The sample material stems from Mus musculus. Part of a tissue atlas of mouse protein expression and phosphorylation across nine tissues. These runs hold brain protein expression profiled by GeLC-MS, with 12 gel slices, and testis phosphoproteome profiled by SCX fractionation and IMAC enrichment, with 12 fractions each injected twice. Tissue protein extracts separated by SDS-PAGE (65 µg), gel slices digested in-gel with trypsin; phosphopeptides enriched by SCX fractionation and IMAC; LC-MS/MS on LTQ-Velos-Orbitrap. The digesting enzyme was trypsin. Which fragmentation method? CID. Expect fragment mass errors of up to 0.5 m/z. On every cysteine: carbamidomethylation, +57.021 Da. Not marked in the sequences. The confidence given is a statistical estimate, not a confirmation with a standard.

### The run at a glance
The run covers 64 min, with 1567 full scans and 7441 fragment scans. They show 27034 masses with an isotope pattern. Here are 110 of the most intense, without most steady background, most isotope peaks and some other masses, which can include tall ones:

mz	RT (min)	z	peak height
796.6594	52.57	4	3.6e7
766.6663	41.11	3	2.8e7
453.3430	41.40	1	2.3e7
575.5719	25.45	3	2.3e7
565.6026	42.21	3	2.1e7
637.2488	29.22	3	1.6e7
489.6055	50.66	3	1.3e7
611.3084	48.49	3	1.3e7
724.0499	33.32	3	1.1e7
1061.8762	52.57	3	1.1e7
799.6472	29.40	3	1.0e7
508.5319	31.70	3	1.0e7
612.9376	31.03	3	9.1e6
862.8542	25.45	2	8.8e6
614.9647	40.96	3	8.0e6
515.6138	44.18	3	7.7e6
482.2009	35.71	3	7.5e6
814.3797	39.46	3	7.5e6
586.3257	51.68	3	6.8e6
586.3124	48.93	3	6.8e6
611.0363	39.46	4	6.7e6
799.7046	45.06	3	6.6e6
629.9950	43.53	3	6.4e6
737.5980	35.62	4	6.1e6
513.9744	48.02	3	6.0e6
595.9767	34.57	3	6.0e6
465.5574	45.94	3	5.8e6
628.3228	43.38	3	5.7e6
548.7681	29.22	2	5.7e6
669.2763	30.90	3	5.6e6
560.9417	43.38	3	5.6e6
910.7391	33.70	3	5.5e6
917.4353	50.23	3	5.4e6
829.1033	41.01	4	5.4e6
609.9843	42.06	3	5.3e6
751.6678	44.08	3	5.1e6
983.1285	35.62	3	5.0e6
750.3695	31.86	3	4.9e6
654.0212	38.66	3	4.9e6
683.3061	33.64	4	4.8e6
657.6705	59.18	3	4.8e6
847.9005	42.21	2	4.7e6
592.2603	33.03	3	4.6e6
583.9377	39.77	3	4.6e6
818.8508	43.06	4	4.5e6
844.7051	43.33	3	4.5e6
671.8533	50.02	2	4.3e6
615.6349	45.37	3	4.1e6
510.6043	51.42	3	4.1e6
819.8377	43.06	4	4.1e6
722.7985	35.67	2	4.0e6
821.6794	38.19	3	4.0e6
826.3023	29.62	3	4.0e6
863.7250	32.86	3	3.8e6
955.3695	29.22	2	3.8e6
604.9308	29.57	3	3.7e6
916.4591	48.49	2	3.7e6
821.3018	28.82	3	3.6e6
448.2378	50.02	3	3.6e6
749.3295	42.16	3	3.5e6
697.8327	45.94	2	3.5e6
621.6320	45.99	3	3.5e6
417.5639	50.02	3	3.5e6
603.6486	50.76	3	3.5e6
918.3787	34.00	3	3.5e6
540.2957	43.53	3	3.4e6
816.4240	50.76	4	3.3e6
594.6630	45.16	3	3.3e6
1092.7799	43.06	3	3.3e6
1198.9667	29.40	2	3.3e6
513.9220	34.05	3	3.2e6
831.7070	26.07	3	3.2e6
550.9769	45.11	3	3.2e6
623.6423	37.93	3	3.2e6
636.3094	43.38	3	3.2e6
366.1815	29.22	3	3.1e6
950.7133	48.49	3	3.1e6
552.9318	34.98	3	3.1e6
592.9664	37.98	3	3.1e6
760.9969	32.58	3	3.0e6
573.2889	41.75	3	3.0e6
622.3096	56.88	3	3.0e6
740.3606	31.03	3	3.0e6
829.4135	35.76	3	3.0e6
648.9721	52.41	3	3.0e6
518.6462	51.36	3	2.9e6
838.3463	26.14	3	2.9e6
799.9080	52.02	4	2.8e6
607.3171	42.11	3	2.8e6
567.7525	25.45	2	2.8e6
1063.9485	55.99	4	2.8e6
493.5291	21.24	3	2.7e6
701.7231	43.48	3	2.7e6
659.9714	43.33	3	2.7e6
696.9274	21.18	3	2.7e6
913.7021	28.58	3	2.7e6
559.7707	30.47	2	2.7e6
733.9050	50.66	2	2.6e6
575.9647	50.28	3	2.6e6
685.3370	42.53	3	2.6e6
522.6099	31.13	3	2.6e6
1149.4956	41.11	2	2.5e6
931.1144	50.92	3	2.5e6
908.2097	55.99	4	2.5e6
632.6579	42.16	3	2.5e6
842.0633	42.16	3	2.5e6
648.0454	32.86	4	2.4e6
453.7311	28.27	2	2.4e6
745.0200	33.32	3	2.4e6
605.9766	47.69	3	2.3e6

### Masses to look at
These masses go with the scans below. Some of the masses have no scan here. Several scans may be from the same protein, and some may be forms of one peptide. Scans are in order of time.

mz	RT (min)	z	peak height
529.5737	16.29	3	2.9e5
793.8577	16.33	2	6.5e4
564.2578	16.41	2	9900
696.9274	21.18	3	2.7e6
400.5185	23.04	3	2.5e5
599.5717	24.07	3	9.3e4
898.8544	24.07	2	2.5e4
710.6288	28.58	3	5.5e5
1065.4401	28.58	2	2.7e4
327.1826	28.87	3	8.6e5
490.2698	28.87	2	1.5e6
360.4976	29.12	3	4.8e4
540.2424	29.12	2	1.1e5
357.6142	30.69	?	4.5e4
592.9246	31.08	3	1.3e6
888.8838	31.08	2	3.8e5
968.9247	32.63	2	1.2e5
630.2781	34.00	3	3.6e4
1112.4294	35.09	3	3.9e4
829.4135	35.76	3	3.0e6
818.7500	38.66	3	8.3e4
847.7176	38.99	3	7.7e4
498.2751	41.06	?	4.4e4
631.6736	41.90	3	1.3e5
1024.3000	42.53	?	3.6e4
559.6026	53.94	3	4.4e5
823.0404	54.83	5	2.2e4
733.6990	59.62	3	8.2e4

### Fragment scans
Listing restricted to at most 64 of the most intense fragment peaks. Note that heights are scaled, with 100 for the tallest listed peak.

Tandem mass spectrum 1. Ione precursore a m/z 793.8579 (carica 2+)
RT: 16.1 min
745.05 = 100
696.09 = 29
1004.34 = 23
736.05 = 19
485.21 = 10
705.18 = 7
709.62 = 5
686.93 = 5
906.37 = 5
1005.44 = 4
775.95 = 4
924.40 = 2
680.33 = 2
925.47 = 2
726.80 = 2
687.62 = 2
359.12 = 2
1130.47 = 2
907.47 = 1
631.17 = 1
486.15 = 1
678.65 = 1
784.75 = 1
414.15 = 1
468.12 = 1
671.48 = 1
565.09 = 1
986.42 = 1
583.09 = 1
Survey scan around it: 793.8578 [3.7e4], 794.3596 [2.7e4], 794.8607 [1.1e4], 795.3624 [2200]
Proposed peptide: VKS[+79.9663]STPPRQS[+79.9663]PSR - doubtful / VKSST[+79.9663]PPRQS[+79.9663]PSR - doubtful / VKS[+79.9663]ST[+79.9663]PPRQSPSR - doubtful / VKSS[+79.9663]TPPRQS[+79.9663]PSR - doubtful
Too few site-determining ions to place the modification firmly.
Protein: Serine/arginine repetitive matrix protein 2 (Srrm2, Q8BTI8), if the peptide is right
Fragment ions under the best match: 485.21 [b5-H3PO4+]; 486.15 [b5-H3PO4+ isotope]; 745.05 [precursor-H3PO4++]; 906.37 [y8-H3PO4+]; 1004.34 [y8+]; 1005.44 [y8+ isotope]; 1130.47 [b10-H3PO4+]

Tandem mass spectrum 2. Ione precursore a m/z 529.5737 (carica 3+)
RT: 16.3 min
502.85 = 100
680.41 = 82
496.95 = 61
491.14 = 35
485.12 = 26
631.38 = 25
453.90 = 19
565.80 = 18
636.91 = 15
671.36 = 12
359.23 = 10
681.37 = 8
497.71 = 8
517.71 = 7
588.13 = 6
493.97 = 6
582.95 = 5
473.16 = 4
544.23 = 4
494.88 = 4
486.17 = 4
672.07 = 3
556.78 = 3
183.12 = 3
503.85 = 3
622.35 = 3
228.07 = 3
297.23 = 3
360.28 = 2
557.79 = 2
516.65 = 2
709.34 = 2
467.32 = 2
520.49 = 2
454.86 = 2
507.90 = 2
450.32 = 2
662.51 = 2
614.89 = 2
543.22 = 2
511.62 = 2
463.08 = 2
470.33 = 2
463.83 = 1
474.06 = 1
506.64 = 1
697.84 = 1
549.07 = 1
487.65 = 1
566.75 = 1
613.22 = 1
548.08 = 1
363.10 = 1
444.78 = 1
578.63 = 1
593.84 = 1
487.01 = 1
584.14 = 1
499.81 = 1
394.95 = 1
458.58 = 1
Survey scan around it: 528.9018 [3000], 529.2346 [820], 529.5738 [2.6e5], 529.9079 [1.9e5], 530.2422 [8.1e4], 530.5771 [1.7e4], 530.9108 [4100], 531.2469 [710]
Proposed peptide: VKSST[+79.9663]PPRQS[+79.9663]PSR - leaning / VKSS[+79.9663]TPPRQS[+79.9663]PSR - doubtful / VKS[+79.9663]STPPRQS[+79.9663]PSR - doubtful
Too few site-determining ions to place the modification firmly.
Protein: Serine/arginine repetitive matrix protein 2 (Srrm2, Q8BTI8)
Fragment ions under the best match: 228.07 [b2+]; 359.23 [y3+]; 360.28 [y3+ isotope]; 453.90 [y8-H3PO4++ or y11+++]; 467.32 [b8++]; 485.12 [b5-H3PO4+]; 486.17 [b5-H3PO4+ isotope]; 496.95 [precursor-H3PO4+++]; 502.85 [y8++]; 544.23 [y9-H3PO4++]; 565.80 [b10-H3PO4++]; 631.38 [y11-H3PO4++]; 636.91 [y10++]; 671.36 [y11-H2O++]; 680.41 [y11++ or b6+]

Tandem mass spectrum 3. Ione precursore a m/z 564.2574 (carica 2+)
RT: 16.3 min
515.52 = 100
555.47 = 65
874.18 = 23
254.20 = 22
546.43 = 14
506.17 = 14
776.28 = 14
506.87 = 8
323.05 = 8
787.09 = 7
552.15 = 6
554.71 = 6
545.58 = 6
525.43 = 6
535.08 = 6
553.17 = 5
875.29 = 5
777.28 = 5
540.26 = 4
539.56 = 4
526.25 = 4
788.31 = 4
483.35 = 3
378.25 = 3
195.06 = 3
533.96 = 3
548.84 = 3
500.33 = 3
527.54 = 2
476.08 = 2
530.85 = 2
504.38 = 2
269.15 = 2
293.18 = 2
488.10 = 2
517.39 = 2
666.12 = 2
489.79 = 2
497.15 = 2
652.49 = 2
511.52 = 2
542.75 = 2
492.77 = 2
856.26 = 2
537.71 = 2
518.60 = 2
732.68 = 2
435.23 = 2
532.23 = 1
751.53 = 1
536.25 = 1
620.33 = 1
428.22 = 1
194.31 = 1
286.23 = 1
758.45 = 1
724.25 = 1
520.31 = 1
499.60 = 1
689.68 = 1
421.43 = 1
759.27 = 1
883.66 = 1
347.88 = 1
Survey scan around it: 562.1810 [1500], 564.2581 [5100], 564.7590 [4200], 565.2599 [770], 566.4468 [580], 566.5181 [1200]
Proposed peptide: unassigned

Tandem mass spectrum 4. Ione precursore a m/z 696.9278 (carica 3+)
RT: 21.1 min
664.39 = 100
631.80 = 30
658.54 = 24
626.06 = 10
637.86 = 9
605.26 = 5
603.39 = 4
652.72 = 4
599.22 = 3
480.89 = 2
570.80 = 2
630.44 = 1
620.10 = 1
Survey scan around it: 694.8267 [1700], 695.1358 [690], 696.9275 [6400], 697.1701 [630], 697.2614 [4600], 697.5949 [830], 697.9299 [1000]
Proposed peptide: no reliable match

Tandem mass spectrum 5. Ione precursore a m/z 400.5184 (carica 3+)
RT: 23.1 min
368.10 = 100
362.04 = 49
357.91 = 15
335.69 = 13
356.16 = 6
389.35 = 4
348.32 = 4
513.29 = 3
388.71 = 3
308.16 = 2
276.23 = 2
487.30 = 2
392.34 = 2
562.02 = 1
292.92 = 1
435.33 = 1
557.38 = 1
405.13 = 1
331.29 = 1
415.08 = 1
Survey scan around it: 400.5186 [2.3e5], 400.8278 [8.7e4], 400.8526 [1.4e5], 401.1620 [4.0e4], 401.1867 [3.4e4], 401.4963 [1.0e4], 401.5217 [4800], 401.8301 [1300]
Proposed peptide: SSRSS[+79.9663]PELTR - leaning / SSRS[+79.9663]SPELTR - doubtful
Too few site-determining ions to place the modification firmly.
Protein: Serine/arginine repetitive matrix protein 2 (Srrm2, Q8BTI8)
Fragment ions under the best match: 276.23 [y2+]; 308.16 [y5++]; 368.10 [precursor-H3PO4+++]; 389.35 [y3+]; 487.30 [b5-H3PO4+]

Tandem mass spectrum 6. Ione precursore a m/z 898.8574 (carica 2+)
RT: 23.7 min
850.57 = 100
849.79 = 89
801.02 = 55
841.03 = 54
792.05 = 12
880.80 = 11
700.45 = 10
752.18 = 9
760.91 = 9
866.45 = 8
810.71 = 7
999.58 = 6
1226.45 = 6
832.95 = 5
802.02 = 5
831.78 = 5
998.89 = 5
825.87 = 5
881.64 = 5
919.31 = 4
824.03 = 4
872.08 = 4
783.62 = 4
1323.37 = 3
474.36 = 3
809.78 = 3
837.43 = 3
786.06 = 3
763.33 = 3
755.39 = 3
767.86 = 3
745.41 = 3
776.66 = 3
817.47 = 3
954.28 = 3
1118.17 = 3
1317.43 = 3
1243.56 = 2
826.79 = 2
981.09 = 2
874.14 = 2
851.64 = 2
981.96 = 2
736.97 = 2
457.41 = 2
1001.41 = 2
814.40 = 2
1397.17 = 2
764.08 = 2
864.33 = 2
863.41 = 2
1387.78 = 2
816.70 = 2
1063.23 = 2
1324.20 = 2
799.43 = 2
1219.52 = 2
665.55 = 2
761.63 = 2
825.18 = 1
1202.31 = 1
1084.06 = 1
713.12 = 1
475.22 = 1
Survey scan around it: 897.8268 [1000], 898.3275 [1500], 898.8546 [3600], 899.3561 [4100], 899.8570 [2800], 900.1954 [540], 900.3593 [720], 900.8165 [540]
Proposed peptide: RRS[+79.9663]PSVS[+79.9663]S[+79.9663]PEPTEK - tentative / RRS[+79.9663]PS[+79.9663]VSS[+79.9663]PEPTEK - doubtful
Too few site-determining ions to place the modification firmly.
Protein: Serine/arginine repetitive matrix protein 2 (Srrm2, Q8BTI8), if the peptide is right
Fragment ions under the best match: 474.36 [y4+]; 475.22 [y4+ isotope]; 665.55 [b6-H3PO4+]; 700.45 [y6+]; 745.41 [b6-H2O+]; 763.33 [b6+]; 849.79 [precursor-H3PO4++]; 999.58 [b8-H3PO4+]; 1219.52 [y11-H3PO4+]; 1317.43 [y11+]; 1323.37 [b10+]; 1324.20 [b10+ isotope]

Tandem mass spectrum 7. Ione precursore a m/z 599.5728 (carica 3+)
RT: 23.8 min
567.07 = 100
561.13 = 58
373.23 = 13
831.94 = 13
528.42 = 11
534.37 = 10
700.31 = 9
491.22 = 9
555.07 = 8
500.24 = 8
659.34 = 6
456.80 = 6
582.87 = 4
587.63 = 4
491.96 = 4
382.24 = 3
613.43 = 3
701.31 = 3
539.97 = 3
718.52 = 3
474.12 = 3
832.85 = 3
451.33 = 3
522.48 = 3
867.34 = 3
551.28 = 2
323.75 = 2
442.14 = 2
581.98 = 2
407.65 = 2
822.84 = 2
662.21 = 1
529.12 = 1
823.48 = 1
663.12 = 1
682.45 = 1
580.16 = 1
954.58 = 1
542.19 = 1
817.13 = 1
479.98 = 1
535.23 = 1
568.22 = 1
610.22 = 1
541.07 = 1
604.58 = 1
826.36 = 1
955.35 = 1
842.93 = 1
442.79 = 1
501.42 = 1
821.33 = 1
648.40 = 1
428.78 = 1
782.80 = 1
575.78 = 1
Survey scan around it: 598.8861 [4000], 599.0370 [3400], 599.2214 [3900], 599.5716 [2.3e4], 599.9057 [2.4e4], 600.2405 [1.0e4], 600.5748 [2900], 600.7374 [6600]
Proposed peptide: RRS[+79.9663]PS[+79.9663]VSS[+79.9663]PEPTEK - tentative / RRS[+79.9663]PS[+79.9663]VS[+79.9663]SPEPTEK - doubtful
Too few site-determining ions to place the modification firmly.
Protein: Serine/arginine repetitive matrix protein 2 (Srrm2, Q8BTI8), if the peptide is right
Fragment ions under the best match: 323.75 [b5-H3PO4++]; 382.24 [b3-H3PO4+]; 456.80 [b7-H2O++]; 474.12 [y4+]; 500.24 [b8-H3PO4++]; 567.07 [precursor-H3PO4+++]; 613.43 [b10-H3PO4++]; 659.34 [y11++]; 700.31 [y6+]; 701.31 [y6+ isotope]; 867.34 [y7+]

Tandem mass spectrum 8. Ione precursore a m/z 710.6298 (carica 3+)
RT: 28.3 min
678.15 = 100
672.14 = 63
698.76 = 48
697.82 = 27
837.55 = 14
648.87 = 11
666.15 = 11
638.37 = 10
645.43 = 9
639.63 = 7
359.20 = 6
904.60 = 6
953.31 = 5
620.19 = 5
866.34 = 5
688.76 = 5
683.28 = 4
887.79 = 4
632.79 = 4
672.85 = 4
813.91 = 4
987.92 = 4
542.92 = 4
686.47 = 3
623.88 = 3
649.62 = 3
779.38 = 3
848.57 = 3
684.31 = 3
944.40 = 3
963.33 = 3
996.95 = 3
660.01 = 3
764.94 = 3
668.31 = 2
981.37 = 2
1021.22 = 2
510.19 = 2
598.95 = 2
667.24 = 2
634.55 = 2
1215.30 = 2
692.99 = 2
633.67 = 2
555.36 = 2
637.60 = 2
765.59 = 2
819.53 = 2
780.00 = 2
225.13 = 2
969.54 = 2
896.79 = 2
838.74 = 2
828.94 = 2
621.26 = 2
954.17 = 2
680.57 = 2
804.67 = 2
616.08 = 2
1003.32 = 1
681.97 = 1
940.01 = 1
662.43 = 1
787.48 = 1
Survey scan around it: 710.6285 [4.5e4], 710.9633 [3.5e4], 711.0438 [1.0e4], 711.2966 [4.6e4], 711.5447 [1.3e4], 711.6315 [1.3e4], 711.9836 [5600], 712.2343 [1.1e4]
Proposed peptide: HSLSGSS[+79.9663]PGMKDTPQT[+79.9663]PSR - leaning / HSLSGS[+79.9663]SPGMKDTPQT[+79.9663]PSR - doubtful / HSLS[+79.9663]GSSPGMKDTPQT[+79.9663]PSR - doubtful
Too few site-determining ions to place the modification firmly.
Protein: Serine/arginine repetitive matrix protein 2 (Srrm2, Q8BTI8)
Fragment ions under the best match: 359.20 [y3+]; 632.79 [b12++]; 634.55 [b13-H3PO4++]; 638.37 [b7-H3PO4+]; 648.87 [y12-H3PO4++]; 668.31 [y5+]; 678.15 [precursor-H3PO4+++]; 697.82 [y12++]; 837.55 [b16-H3PO4++]; 866.34 [y7+]; 904.60 [y17-H3PO4++]; 953.31 [y17++]; 963.33 [y8-H2O+]; 981.37 [y8+]; 996.95 [y18++]; 1021.22 [b10+]

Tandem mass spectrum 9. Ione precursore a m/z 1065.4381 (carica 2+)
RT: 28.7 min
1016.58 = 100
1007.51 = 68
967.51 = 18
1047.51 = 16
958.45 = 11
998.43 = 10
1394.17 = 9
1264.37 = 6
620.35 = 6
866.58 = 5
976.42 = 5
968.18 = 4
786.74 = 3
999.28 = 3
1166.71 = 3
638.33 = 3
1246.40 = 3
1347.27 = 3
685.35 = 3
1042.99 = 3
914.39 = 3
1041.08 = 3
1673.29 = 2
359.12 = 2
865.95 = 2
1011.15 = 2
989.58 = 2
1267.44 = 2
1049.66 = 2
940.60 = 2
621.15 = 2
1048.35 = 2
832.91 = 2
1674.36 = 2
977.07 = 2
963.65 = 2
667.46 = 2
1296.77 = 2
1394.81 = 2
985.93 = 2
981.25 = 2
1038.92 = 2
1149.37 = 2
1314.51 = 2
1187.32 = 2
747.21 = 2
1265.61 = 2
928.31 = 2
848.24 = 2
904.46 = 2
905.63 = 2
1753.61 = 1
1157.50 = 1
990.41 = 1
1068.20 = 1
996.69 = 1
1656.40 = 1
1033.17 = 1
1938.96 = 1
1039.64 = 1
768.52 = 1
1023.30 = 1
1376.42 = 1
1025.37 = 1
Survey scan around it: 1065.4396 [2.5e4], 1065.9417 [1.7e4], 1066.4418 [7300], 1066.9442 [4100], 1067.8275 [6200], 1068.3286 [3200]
Proposed peptide: HSLSGSS[+79.9663]PGMKDT[+79.9663]PQTPSR - doubtful / HSLS[+79.9663]GSSPGMKDT[+79.9663]PQTPSR - doubtful / HSLSGSS[+79.9663]PGMKDTPQT[+79.9663]PSR - doubtful / HSLS[+79.9663]GSSPGMKDTPQT[+79.9663]PSR - doubtful
Too few site-determining ions to place the modification firmly.
Protein: Serine/arginine repetitive matrix protein 2 (Srrm2, Q8BTI8), if the peptide is right
Fragment ions under the best match: 359.12 [y3+]; 638.33 [b7-H3PO4+]; 685.35 [y6+]; 786.74 [b15-H3PO4++]; 1016.58 [precursor-H3PO4++]; 1246.40 [b12-H2O+]; 1264.37 [b12+]; 1347.27 [b13-H3PO4+]; 1394.17 [y12+]

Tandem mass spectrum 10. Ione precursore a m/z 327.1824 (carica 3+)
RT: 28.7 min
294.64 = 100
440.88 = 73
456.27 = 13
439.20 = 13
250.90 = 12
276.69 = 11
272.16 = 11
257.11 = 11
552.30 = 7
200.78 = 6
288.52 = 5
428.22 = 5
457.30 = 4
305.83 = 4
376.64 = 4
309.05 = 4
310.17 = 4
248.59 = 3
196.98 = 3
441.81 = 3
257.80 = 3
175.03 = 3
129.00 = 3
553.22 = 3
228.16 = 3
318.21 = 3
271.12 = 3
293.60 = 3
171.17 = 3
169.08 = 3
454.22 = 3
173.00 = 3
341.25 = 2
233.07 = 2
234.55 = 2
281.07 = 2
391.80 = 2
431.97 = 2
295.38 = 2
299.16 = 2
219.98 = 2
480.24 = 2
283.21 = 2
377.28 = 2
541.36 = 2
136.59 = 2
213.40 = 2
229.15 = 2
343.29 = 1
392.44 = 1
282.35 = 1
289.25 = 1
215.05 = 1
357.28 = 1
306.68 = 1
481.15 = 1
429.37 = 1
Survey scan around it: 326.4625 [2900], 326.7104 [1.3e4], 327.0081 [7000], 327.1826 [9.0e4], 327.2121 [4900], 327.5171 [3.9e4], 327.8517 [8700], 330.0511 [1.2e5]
Proposed peptide: VKTVIS[+79.9663]PR - confident
Protein: Serine/arginine repetitive matrix protein 2 (Srrm2, Q8BTI8)
Fragment ions: 175.03 [y1+]; 228.16 [b2+]; 272.16 [y2+]; 276.69 [y4++]; 294.64 [precursor-H3PO4+++]; 305.83 [b6-H3PO4++]; 341.25 [y3-H3PO4+]; 376.64 [y6++]; 391.80 [y7-H3PO4++]; 428.22 [b4+]; 429.37 [b4+ isotope]; 439.20 [y3+]; 440.88 [y7++]; 552.30 [y4+]; 553.22 [y4+ isotope]

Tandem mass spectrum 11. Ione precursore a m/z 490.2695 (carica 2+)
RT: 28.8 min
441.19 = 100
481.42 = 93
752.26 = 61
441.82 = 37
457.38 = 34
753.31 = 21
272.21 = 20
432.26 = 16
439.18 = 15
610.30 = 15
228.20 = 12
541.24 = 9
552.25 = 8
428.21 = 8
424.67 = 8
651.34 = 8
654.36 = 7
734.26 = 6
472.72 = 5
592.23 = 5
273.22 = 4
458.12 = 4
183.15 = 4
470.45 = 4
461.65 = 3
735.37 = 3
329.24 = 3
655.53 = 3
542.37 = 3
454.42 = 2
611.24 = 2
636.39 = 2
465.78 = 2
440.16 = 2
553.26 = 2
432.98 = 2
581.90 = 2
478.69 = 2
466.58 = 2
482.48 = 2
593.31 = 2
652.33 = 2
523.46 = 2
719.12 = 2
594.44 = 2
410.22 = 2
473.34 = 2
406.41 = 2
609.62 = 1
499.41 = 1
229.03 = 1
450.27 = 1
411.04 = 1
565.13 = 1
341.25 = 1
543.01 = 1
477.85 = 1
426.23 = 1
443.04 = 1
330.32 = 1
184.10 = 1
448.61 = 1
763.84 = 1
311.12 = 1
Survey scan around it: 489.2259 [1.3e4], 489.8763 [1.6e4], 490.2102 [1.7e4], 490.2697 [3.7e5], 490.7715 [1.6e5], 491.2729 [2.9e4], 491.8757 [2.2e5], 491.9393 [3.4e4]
Same neutral mass as scan 10, at another charge and at about the same time. Shared peaks include scan 10's b2+, b4+, y2+, y3+ and y4+.
Proposed peptide: VKTVIS[+79.9663]PR - confident
Protein: Serine/arginine repetitive matrix protein 2 (Srrm2, Q8BTI8)
Fragment ions: 228.20 [b2+]; 272.21 [y2+]; 329.24 [b3+]; 428.21 [b4+]; 439.18 [y3+]; 440.16 [y3+ isotope]; 441.19 [precursor-H3PO4++]; 454.42 [y4-H3PO4+]; 481.42 [precursor-H2O++]; 541.24 [b5+]; 542.37 [b5+ isotope]; 552.25 [y4+]; 610.30 [b6-H3PO4+]; 611.24 [b6-H3PO4+ isotope]; 651.34 [y5+]; 652.33 [y5+ isotope]; 654.36 [y6-H3PO4+]; 655.53 [y6-H3PO4+ isotope]; 752.26 [y6+]; 753.31 [y6+ isotope]

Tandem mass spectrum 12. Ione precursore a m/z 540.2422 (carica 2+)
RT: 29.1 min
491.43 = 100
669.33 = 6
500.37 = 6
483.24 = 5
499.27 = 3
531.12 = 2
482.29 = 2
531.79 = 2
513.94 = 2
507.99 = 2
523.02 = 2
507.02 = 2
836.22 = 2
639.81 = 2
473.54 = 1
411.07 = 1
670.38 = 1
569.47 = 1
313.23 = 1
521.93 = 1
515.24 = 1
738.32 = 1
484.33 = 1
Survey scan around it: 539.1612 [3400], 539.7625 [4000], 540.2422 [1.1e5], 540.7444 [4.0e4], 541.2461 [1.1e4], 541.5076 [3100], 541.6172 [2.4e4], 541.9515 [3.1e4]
Proposed peptide: SRS[+79.9663]WPGGPR - leaning / S[+79.9663]RSWPGGPR - doubtful
Too few site-determining ions to place the modification firmly.
Protein: Prostate tumor-overexpressed gene 1 protein homolog (Ptov1, Q91VU8)
Fragment ions under the best match: 313.23 [b3-H3PO4+]; 483.24 [y5+]; 484.33 [y5+ isotope]; 491.43 [precursor-H3PO4++]; 499.27 [b4-H3PO4+]; 531.12 [precursor-H2O++]; 669.33 [y6+]; 670.38 [y6+ isotope]; 738.32 [y7-H3PO4+]

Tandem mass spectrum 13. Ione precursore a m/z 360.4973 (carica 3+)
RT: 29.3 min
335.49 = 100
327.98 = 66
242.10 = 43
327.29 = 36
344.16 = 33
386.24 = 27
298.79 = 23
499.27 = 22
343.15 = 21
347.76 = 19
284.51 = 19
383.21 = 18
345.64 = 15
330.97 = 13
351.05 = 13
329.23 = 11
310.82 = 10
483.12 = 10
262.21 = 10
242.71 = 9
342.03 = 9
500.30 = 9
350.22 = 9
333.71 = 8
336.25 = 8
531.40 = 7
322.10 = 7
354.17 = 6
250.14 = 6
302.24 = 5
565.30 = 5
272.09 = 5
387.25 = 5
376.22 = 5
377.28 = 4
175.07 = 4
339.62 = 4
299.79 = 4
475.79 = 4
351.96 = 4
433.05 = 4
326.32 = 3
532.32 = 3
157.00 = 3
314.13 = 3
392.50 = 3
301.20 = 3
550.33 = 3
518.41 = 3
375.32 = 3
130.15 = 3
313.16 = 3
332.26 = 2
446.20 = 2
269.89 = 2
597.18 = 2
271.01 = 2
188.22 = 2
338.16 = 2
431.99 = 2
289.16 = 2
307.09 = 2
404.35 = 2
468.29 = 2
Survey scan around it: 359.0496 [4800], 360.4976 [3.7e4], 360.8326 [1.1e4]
Proposed peptide: S[+79.9663]RSWPGGPR - fairly confident / SRS[+79.9663]WPGGPR - doubtful
Too few site-determining ions to place the modification firmly.
Protein: Prostate tumor-overexpressed gene 1 protein homolog (Ptov1, Q91VU8)
Fragment ions under the best match: 175.07 [y1+]; 242.10 [y5++]; 250.14 [b4-H3PO4++]; 272.09 [y2+]; 298.79 [b5-H3PO4++]; 313.16 [b3-H3PO4+]; 327.29 [b6-H3PO4++]; 327.98 [precursor-H3PO4+++]; 329.23 [y3+]; 335.49 [y6++]; 347.76 [b5++]; 383.21 [a3+]; 386.24 [y4+]; 387.25 [y4+ isotope]; 483.12 [y5+]; 499.27 [b4-H3PO4+]; 500.30 [b4-H3PO4+ isotope]; 597.18 [b4+]

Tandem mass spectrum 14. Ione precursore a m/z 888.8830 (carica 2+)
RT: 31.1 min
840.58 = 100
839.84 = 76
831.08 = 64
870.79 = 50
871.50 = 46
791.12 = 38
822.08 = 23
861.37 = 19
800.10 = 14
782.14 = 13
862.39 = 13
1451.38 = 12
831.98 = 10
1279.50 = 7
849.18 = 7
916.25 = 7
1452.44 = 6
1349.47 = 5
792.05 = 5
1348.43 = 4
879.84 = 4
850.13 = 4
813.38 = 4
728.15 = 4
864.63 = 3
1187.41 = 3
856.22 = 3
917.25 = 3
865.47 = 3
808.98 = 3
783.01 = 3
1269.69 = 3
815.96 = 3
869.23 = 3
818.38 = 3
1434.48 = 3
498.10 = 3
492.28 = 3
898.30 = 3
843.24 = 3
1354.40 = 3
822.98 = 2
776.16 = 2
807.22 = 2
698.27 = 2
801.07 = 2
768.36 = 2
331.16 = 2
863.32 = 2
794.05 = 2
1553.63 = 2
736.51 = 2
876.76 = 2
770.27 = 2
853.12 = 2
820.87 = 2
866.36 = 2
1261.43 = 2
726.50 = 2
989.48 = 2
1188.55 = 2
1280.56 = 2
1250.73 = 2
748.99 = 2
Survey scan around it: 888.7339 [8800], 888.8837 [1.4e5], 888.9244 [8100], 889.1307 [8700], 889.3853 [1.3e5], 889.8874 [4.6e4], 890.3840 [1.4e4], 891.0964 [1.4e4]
Proposed peptide: HSTPS[+79.9663]PTKYSLS[+79.9663]PSK - fairly confident
Protein: E3 SUMO-protein ligase RanBP2 (Ranbp2, Q9ERU9)
Fragment ions: 331.16 [y3+]; 492.28 [b5-H3PO4+]; 498.10 [y4+]; 698.27 [y6+]; 770.27 [b7-H2O+]; 818.38 [b8-H3PO4+]; 839.84 [precursor-H3PO4++]; 843.24 [y7-H2O+]; 861.37 [y7+]; 862.39 [y7+ isotope]; 879.84 [precursor-H2O++]; 898.30 [b8-H2O+]; 916.25 [b8+]; 917.25 [b8+ isotope]; 1187.41 [y10+]; 1188.55 [y10+ isotope]; 1261.43 [b11-H2O+]; 1279.50 [b11+]; 1280.56 [b11+ isotope]; 1348.43 [b12-H3PO4+]; 1354.40 [y11+]; 1434.48 [y12-NH3+]; 1451.38 [y12+]; 1452.44 [y12+ isotope]

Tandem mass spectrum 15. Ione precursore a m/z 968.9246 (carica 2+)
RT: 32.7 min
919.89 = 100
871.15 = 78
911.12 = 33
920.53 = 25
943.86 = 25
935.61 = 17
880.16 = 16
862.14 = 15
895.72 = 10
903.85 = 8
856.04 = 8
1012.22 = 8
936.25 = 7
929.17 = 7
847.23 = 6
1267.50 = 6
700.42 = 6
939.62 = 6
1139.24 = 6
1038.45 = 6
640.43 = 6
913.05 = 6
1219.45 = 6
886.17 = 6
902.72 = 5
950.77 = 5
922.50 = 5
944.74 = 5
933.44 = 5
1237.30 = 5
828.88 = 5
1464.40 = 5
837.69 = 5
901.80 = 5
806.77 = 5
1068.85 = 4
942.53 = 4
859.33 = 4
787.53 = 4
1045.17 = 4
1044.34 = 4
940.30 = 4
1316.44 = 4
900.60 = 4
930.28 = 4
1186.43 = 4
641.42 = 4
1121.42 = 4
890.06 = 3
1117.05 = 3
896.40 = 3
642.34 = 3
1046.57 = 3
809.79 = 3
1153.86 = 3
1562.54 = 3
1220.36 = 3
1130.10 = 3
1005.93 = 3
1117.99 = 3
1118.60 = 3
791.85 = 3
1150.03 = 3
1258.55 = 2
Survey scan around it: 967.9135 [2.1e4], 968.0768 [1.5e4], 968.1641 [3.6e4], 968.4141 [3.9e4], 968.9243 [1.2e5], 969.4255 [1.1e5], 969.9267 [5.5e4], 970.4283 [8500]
Proposed peptide: SS[+79.9663]RRSS[+79.9663]SELSPEVVEK - doubtful / SS[+79.9663]RRS[+79.9663]SSELSPEVVEK - doubtful / SSRRS[+79.9663]S[+79.9663]SELSPEVVEK - doubtful / S[+79.9663]S[+79.9663]RRSSSELSPEVVEK - doubtful
Too few site-determining ions to place the modification firmly.
Protein: Serine/arginine repetitive matrix protein 2 (Srrm2, Q8BTI8), if the peptide is right
Fragment ions under the best match: 700.42 [y6+]; 787.53 [y7+]; 880.16 [a7+]; 895.72 [b15++]; 900.60 [y8+]; 919.89 [precursor-H3PO4++]; 1219.45 [b10-H2O+]; 1316.44 [b11-H2O+]; 1562.54 [b13+]

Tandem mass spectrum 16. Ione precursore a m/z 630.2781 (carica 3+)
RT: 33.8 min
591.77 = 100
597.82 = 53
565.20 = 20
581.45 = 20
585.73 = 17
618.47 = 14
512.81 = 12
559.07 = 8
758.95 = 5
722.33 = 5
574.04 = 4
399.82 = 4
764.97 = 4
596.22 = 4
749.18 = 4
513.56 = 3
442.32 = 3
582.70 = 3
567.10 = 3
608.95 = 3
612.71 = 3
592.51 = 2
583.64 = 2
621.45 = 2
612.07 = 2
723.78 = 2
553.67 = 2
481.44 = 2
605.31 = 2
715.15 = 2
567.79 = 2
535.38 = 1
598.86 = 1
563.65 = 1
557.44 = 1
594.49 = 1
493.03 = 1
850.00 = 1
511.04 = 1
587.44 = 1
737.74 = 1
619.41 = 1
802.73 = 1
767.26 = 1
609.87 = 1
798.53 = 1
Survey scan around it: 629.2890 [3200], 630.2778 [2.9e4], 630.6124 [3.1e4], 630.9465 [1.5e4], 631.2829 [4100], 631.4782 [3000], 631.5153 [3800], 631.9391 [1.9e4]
Proposed peptide: ERSSS[+79.9663]AS[+79.9663]PELKDGLPR - tentative / ERSS[+79.9663]SAS[+79.9663]PELKDGLPR - doubtful / ERS[+79.9663]SSAS[+79.9663]PELKDGLPR - doubtful
Too few site-determining ions to place the modification firmly.
Protein: Serine/arginine repetitive matrix protein 2 (Srrm2, Q8BTI8)
Fragment ions under the best match: 399.82 [y7++]; 442.32 [y4+]; 512.81 [y9++]; 581.45 [y15-H2O+++]; 596.22 [y10++]; 597.82 [precursor-H3PO4+++]; 758.95 [y13++]

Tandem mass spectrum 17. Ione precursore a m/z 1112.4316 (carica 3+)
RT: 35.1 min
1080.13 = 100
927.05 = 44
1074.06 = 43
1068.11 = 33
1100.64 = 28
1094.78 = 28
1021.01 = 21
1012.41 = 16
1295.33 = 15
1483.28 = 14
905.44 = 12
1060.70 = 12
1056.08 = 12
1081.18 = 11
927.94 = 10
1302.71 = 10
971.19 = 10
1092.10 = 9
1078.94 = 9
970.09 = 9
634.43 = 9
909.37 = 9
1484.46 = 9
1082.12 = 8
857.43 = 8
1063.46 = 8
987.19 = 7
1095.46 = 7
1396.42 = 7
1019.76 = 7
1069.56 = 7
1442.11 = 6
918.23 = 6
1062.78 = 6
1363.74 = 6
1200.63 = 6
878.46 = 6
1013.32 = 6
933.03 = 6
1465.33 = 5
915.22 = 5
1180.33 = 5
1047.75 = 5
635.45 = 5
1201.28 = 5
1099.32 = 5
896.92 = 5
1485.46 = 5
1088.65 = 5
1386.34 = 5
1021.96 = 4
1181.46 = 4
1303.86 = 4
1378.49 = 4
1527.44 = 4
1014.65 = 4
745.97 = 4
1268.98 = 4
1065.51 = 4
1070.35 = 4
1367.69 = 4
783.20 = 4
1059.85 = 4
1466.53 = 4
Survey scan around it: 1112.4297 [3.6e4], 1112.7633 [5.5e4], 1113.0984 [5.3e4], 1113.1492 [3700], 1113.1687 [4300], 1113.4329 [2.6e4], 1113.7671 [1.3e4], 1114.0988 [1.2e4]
Proposed peptide: HKSGS[+79.9663]MEEDVDTSPGGDYYTSPNS[+79.9663]PTSSSR - doubtful / HKS[+79.9663]GSMEEDVDTSPGGDYYTSPNS[+79.9663]PTSSSR - doubtful
Too few site-determining ions to place the modification firmly.
Protein: Nuclear factor 1 C-type (Nfic, P70255), if the peptide is right
Fragment ions under the best match: 634.43 [y6+]; 783.20 [y7-H2O+]; 905.44 [b17++]; 915.22 [y8+]; 927.05 [y17++]; 970.09 [y18++]; 1012.41 [y9+]; 1013.32 [y9+ isotope]; 1021.01 [y19++]; 1068.11 [b19++]; 1080.13 [precursor-H3PO4+++]; 1099.32 [y10+]; 1180.33 [b10+]; 1181.46 [b10+ isotope]; 1295.33 [b11+]; 1302.71 [b24-H3PO4++]; 1396.42 [b12+]; 1465.33 [b13-H2O+]; 1466.53 [b13-H2O+ isotope]; 1483.28 [b13+ or y27-H2O++]

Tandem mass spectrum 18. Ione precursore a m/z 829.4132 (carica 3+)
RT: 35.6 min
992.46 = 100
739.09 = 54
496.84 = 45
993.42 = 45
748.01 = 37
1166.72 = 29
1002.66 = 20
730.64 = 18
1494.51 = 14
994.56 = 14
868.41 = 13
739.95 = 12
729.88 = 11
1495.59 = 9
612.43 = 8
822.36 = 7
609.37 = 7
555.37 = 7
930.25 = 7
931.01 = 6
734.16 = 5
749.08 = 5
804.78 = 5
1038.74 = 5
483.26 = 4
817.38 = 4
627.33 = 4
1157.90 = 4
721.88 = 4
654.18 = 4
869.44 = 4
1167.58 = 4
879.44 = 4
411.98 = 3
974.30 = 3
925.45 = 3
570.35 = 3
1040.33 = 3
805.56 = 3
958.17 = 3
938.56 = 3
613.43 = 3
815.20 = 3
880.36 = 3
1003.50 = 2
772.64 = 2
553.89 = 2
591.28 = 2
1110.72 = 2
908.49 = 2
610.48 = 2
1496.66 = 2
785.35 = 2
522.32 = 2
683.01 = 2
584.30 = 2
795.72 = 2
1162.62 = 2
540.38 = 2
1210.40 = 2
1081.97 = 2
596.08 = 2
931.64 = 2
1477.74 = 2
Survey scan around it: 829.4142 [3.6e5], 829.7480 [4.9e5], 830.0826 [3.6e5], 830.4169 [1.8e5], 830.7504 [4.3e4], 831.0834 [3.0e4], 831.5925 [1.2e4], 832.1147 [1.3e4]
Proposed peptide: GPP[+15.9949]GSAGSP[+15.9949]GKDGLNGLP[+15.9949]GPIGP[+15.9949]P[+15.9949]GPR - doubtful / GPP[+15.9949]GSAGSP[+15.9949]GKDGLNGLP[+15.9949]GPIGPP[+15.9949]GP[+15.9949]R - doubtful
Too few site-determining ions to place the modification firmly.
Protein: Collagen alpha-1(I) chain (Col1a1, P11087), if the peptide is right
Fragment ions under the best match: 483.26 [b6+]; 496.84 [y10++]; 555.37 [y5+]; 612.43 [y6+]; 613.43 [y6+ isotope]; 627.33 [b8+]; 739.09 [b17-H2O++]; 748.01 [b17++]; 822.36 [y8+]; 879.44 [y9+]; 925.45 [b11+]; 992.46 [y10+]; 993.42 [y10+ isotope]; 1002.66 [y21++]; 1040.33 [b12+]; 1162.62 [y12+]; 1166.72 [y25++]; 1210.40 [b14+]; 1494.51 [b17+]; 1495.59 [b17+ isotope]

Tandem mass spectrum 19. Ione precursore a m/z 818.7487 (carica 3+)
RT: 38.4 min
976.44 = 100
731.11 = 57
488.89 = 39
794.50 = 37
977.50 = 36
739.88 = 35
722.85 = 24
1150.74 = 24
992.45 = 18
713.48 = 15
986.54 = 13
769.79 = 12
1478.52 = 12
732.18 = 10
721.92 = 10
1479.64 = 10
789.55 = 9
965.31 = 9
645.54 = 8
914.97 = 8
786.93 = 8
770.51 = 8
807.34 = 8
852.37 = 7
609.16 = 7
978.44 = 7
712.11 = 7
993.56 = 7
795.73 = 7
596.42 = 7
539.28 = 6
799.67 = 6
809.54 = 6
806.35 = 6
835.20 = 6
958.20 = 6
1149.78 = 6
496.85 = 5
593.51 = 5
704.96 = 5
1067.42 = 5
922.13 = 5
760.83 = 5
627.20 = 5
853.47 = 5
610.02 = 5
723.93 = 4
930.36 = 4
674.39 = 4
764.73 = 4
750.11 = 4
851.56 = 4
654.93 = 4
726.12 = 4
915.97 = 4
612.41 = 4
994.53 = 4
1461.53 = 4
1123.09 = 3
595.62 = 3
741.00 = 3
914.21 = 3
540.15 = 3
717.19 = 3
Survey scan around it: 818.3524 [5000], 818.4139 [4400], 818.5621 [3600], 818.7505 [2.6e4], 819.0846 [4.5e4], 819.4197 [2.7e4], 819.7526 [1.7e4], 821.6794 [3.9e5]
Proposed peptide: GPP[+15.9949]GSAGSPGKDGLNGLP[+15.9949]GPIGPP[+15.9949]GPR - doubtful
Protein: Collagen alpha-1(I) chain (Col1a1, P11087), if the peptide is right
Fragment ions: 488.89 [y10++]; 539.28 [y5+]; 596.42 [y6+]; 609.16 [b8-H2O+]; 627.20 [b8+]; 654.93 [b15++]; 731.11 [b17-H2O++]; 739.88 [b17++]; 789.55 [y8-NH3+]; 806.35 [y8+]; 914.97 [y19++]; 958.20 [y20++]; 976.44 [y10+]; 977.50 [y10+ isotope]; 986.54 [y21++]; 1150.74 [y25++]; 1478.52 [b17+]; 1479.64 [b17+ isotope]

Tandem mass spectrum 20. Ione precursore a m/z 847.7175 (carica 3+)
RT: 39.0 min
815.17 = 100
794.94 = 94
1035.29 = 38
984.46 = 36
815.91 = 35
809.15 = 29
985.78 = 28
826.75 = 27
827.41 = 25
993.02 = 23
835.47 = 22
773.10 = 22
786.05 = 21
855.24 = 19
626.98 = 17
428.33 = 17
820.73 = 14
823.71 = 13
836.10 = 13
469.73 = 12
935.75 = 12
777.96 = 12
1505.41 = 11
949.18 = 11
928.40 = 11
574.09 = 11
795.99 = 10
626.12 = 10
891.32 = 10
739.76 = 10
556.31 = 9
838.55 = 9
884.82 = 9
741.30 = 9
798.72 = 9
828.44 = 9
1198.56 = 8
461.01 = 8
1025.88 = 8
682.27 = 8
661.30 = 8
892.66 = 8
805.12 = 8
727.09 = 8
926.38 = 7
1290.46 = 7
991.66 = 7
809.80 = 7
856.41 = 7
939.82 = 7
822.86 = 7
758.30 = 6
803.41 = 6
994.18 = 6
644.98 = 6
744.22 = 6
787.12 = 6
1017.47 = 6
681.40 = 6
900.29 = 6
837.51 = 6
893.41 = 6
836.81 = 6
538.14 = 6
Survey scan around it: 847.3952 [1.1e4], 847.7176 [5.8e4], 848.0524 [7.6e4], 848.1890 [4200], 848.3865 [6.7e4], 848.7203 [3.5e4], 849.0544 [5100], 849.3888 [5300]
Proposed peptide: [-17.0265]-QLTFTAEDSGKESKT[+79.9663]PPAEGQEK - tentative / [-17.0265]-QLTFTAEDSGKES[+79.9663]KTPPAEGQEK - doubtful / [-17.0265]-QLTFTAEDS[+79.9663]GKESKTPPAEGQEK - doubtful
Too few site-determining ions to place the modification firmly.
Protein: Translin-associated protein X (Tsnax, Q9QZE7)
Fragment ions under the best match: 428.33 [y8++ or y12-H3PO4+++]; 461.01 [y12+++ or y4+]; 469.73 [y9-H3PO4++]; 556.31 [b5-H2O+]; 574.09 [b5+]; 626.12 [y11++]; 661.30 [y6+]; 741.30 [y7-NH3+]; 758.30 [y7+]; 773.10 [y21+++]; 777.96 [y15-H3PO4++]; 794.94 [b15-H3PO4++]; 815.17 [precursor-H3PO4+++]; 826.75 [y15++]; 837.51 [y8-H2O+]; 855.24 [y8+]; 856.41 [y8+ isotope]; 884.82 [y16++]; 935.75 [y18-H3PO4++]; 949.18 [y17++]; 984.46 [y18++]; 1035.29 [y19++]; 1290.46 [b12+]

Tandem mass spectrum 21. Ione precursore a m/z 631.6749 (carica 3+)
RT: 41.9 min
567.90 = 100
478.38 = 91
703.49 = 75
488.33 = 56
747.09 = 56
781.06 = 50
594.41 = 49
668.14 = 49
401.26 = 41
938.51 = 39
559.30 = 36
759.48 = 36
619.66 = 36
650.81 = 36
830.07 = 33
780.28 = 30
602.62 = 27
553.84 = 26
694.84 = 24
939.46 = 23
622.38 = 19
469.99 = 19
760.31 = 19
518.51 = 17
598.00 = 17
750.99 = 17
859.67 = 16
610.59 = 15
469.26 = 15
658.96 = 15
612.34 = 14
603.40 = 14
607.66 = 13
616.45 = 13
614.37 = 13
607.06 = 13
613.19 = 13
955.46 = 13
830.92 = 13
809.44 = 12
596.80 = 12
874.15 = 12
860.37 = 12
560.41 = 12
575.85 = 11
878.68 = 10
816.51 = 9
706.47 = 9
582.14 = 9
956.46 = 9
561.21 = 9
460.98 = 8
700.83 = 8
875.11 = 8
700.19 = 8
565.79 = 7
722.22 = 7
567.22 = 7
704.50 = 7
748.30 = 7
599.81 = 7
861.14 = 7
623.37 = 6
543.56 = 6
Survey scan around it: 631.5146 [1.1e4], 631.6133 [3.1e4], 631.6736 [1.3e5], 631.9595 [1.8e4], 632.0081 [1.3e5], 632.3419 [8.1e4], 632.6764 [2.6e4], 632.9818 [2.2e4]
Proposed peptide: LLRLPESEPVEAASPER - confident
Protein: Threonylcarbamoyl-AMP synthase (Yrdc, Q3U5F4)
Fragment ions: 401.26 [y3+]; 460.98 [b8-H2O++]; 469.99 [b8++]; 478.38 [y9++ or b4-H2O+]; 488.33 [y4+]; 518.51 [b9++]; 559.30 [y5+]; 560.41 [y5+ isotope]; 567.90 [b10++]; 594.41 [y16+++]; 612.34 [y6-H2O+]; 650.81 [y12++]; 668.14 [b12++]; 703.49 [b13++]; 747.09 [b14++]; 759.48 [y7+]; 760.31 [y7+ isotope]; 809.44 [b7+]; 938.51 [b8+]; 939.46 [b8+ isotope]; 955.46 [y9+]; 956.46 [y9+ isotope]

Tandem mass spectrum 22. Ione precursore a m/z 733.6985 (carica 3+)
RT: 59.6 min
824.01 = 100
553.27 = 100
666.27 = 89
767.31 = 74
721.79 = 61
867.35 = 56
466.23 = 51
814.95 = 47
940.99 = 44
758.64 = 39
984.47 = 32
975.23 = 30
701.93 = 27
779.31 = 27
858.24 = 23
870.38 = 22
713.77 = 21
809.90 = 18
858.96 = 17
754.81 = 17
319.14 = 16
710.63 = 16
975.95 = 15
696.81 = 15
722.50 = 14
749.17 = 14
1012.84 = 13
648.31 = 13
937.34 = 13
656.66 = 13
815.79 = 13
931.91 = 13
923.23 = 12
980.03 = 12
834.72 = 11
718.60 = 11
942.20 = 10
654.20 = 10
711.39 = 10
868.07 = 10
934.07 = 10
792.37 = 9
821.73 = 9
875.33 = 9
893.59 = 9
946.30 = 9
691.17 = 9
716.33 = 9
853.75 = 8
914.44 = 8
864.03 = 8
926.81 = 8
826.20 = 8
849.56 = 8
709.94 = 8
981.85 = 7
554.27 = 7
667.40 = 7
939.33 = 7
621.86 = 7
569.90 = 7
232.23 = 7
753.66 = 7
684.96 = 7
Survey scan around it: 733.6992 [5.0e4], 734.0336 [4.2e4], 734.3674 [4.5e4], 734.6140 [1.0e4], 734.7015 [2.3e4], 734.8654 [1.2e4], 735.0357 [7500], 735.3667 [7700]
Proposed peptide: ELRDWGLSFDSNLLSFSGR - confident
Protein: Piwi-like protein 1 (Piwil1, Q9JMB7)
Fragment ions: 232.23 [y2+]; 319.14 [y3+]; 466.23 [y4+]; 553.27 [y5+]; 554.27 [y5+ isotope]; 621.86 [y11++]; 648.31 [y6-H2O+]; 666.27 [y6+]; 667.40 [y6+ isotope]; 701.93 [b12-H2O++]; 721.79 [y13++]; 767.31 [b13++]; 779.31 [y7+]; 814.95 [b14-H2O++]; 824.01 [b14++]; 867.35 [b15++]; 870.38 [b7+]; 893.59 [y8+]; 931.91 [b16-H2O++]; 939.33 [b8-H2O+]; 940.99 [b16++]; 984.47 [b17++]

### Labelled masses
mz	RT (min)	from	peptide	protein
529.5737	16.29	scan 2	VKSST[+79.9663]PPRQS[+79.9663]PSR (site uncertain)	Srrm2
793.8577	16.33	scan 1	VKS[+79.9663]STPPRQS[+79.9663]PSR (only a guess)	Srrm2, if the peptide is right
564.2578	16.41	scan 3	unknown	-
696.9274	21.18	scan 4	unknown	-
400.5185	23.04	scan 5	SSRSS[+79.9663]PELTR (site uncertain)	Srrm2
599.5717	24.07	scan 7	RRS[+79.9663]PS[+79.9663]VSS[+79.9663]PEPTEK (uncertain)	Srrm2, if the peptide is right
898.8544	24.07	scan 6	RRS[+79.9663]PSVS[+79.9663]S[+79.9663]PEPTEK (only a guess)	Srrm2, if the peptide is right
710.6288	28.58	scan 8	HSLSGSS[+79.9663]PGMKDTPQT[+79.9663]PSR (site uncertain)	Srrm2
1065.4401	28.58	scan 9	HSLSGSS[+79.9663]PGMKDT[+79.9663]PQTPSR (only a guess)	Srrm2, if the peptide is right
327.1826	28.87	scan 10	VKTVIS[+79.9663]PR	Srrm2
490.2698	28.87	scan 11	VKTVIS[+79.9663]PR	Srrm2
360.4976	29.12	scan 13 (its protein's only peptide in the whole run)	S[+79.9663]RSWPGGPR (site uncertain)	Ptov1 (rests on one peptide)
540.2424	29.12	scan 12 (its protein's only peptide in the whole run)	SRS[+79.9663]WPGGPR (site uncertain)	Ptov1 (rests on one peptide)
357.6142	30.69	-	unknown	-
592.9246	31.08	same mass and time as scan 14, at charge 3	HSTPS[+79.9663]PTKYSLS[+79.9663]PSK	Ranbp2
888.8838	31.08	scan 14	HSTPS[+79.9663]PTKYSLS[+79.9663]PSK	Ranbp2
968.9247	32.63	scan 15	SS[+79.9663]RRSS[+79.9663]SELSPEVVEK (only a guess)	Srrm2, if the peptide is right
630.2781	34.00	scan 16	ERSSS[+79.9663]AS[+79.9663]PELKDGLPR (site uncertain)	Srrm2
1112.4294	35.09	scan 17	HKSGS[+79.9663]MEEDVDTSPGGDYYTSPNS[+79.9663]PTSSSR (only a guess)	Nfic, if the peptide is right
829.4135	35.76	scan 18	GPP[+15.9949]GSAGSP[+15.9949]GKDGLNGLP[+15.9949]GPIGP[+15.9949]P[+15.9949]GPR (only a guess)	Col1a1, if the peptide is right
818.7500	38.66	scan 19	GPP[+15.9949]GSAGSPGKDGLNGLP[+15.9949]GPIGPP[+15.9949]GPR (only a guess)	Col1a1, if the peptide is right
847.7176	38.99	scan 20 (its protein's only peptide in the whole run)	[-17.0265]-QLTFTAEDSGKESKT[+79.9663]PPAEGQEK (site uncertain)	Tsnax (rests on one peptide)
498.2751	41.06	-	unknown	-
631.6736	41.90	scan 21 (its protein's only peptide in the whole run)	LLRLPESEPVEAASPER	Yrdc (rests on one peptide)
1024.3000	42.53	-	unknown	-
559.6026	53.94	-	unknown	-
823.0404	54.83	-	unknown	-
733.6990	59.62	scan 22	ELRDWGLSFDSNLLSFSGR	Piwil1

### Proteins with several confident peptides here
- Scans 2, 5, 8, 10, 11 and 16: 5 peptides of Serine/arginine repetitive matrix protein 2 (Srrm2, Q8BTI8). These scans cover residues 873-885, 893-900, 1374-1389, 1413-1431 and 1646-1655 of its 2703 residues. Scans 1, 6, 7, 9 and 15 may belong here too.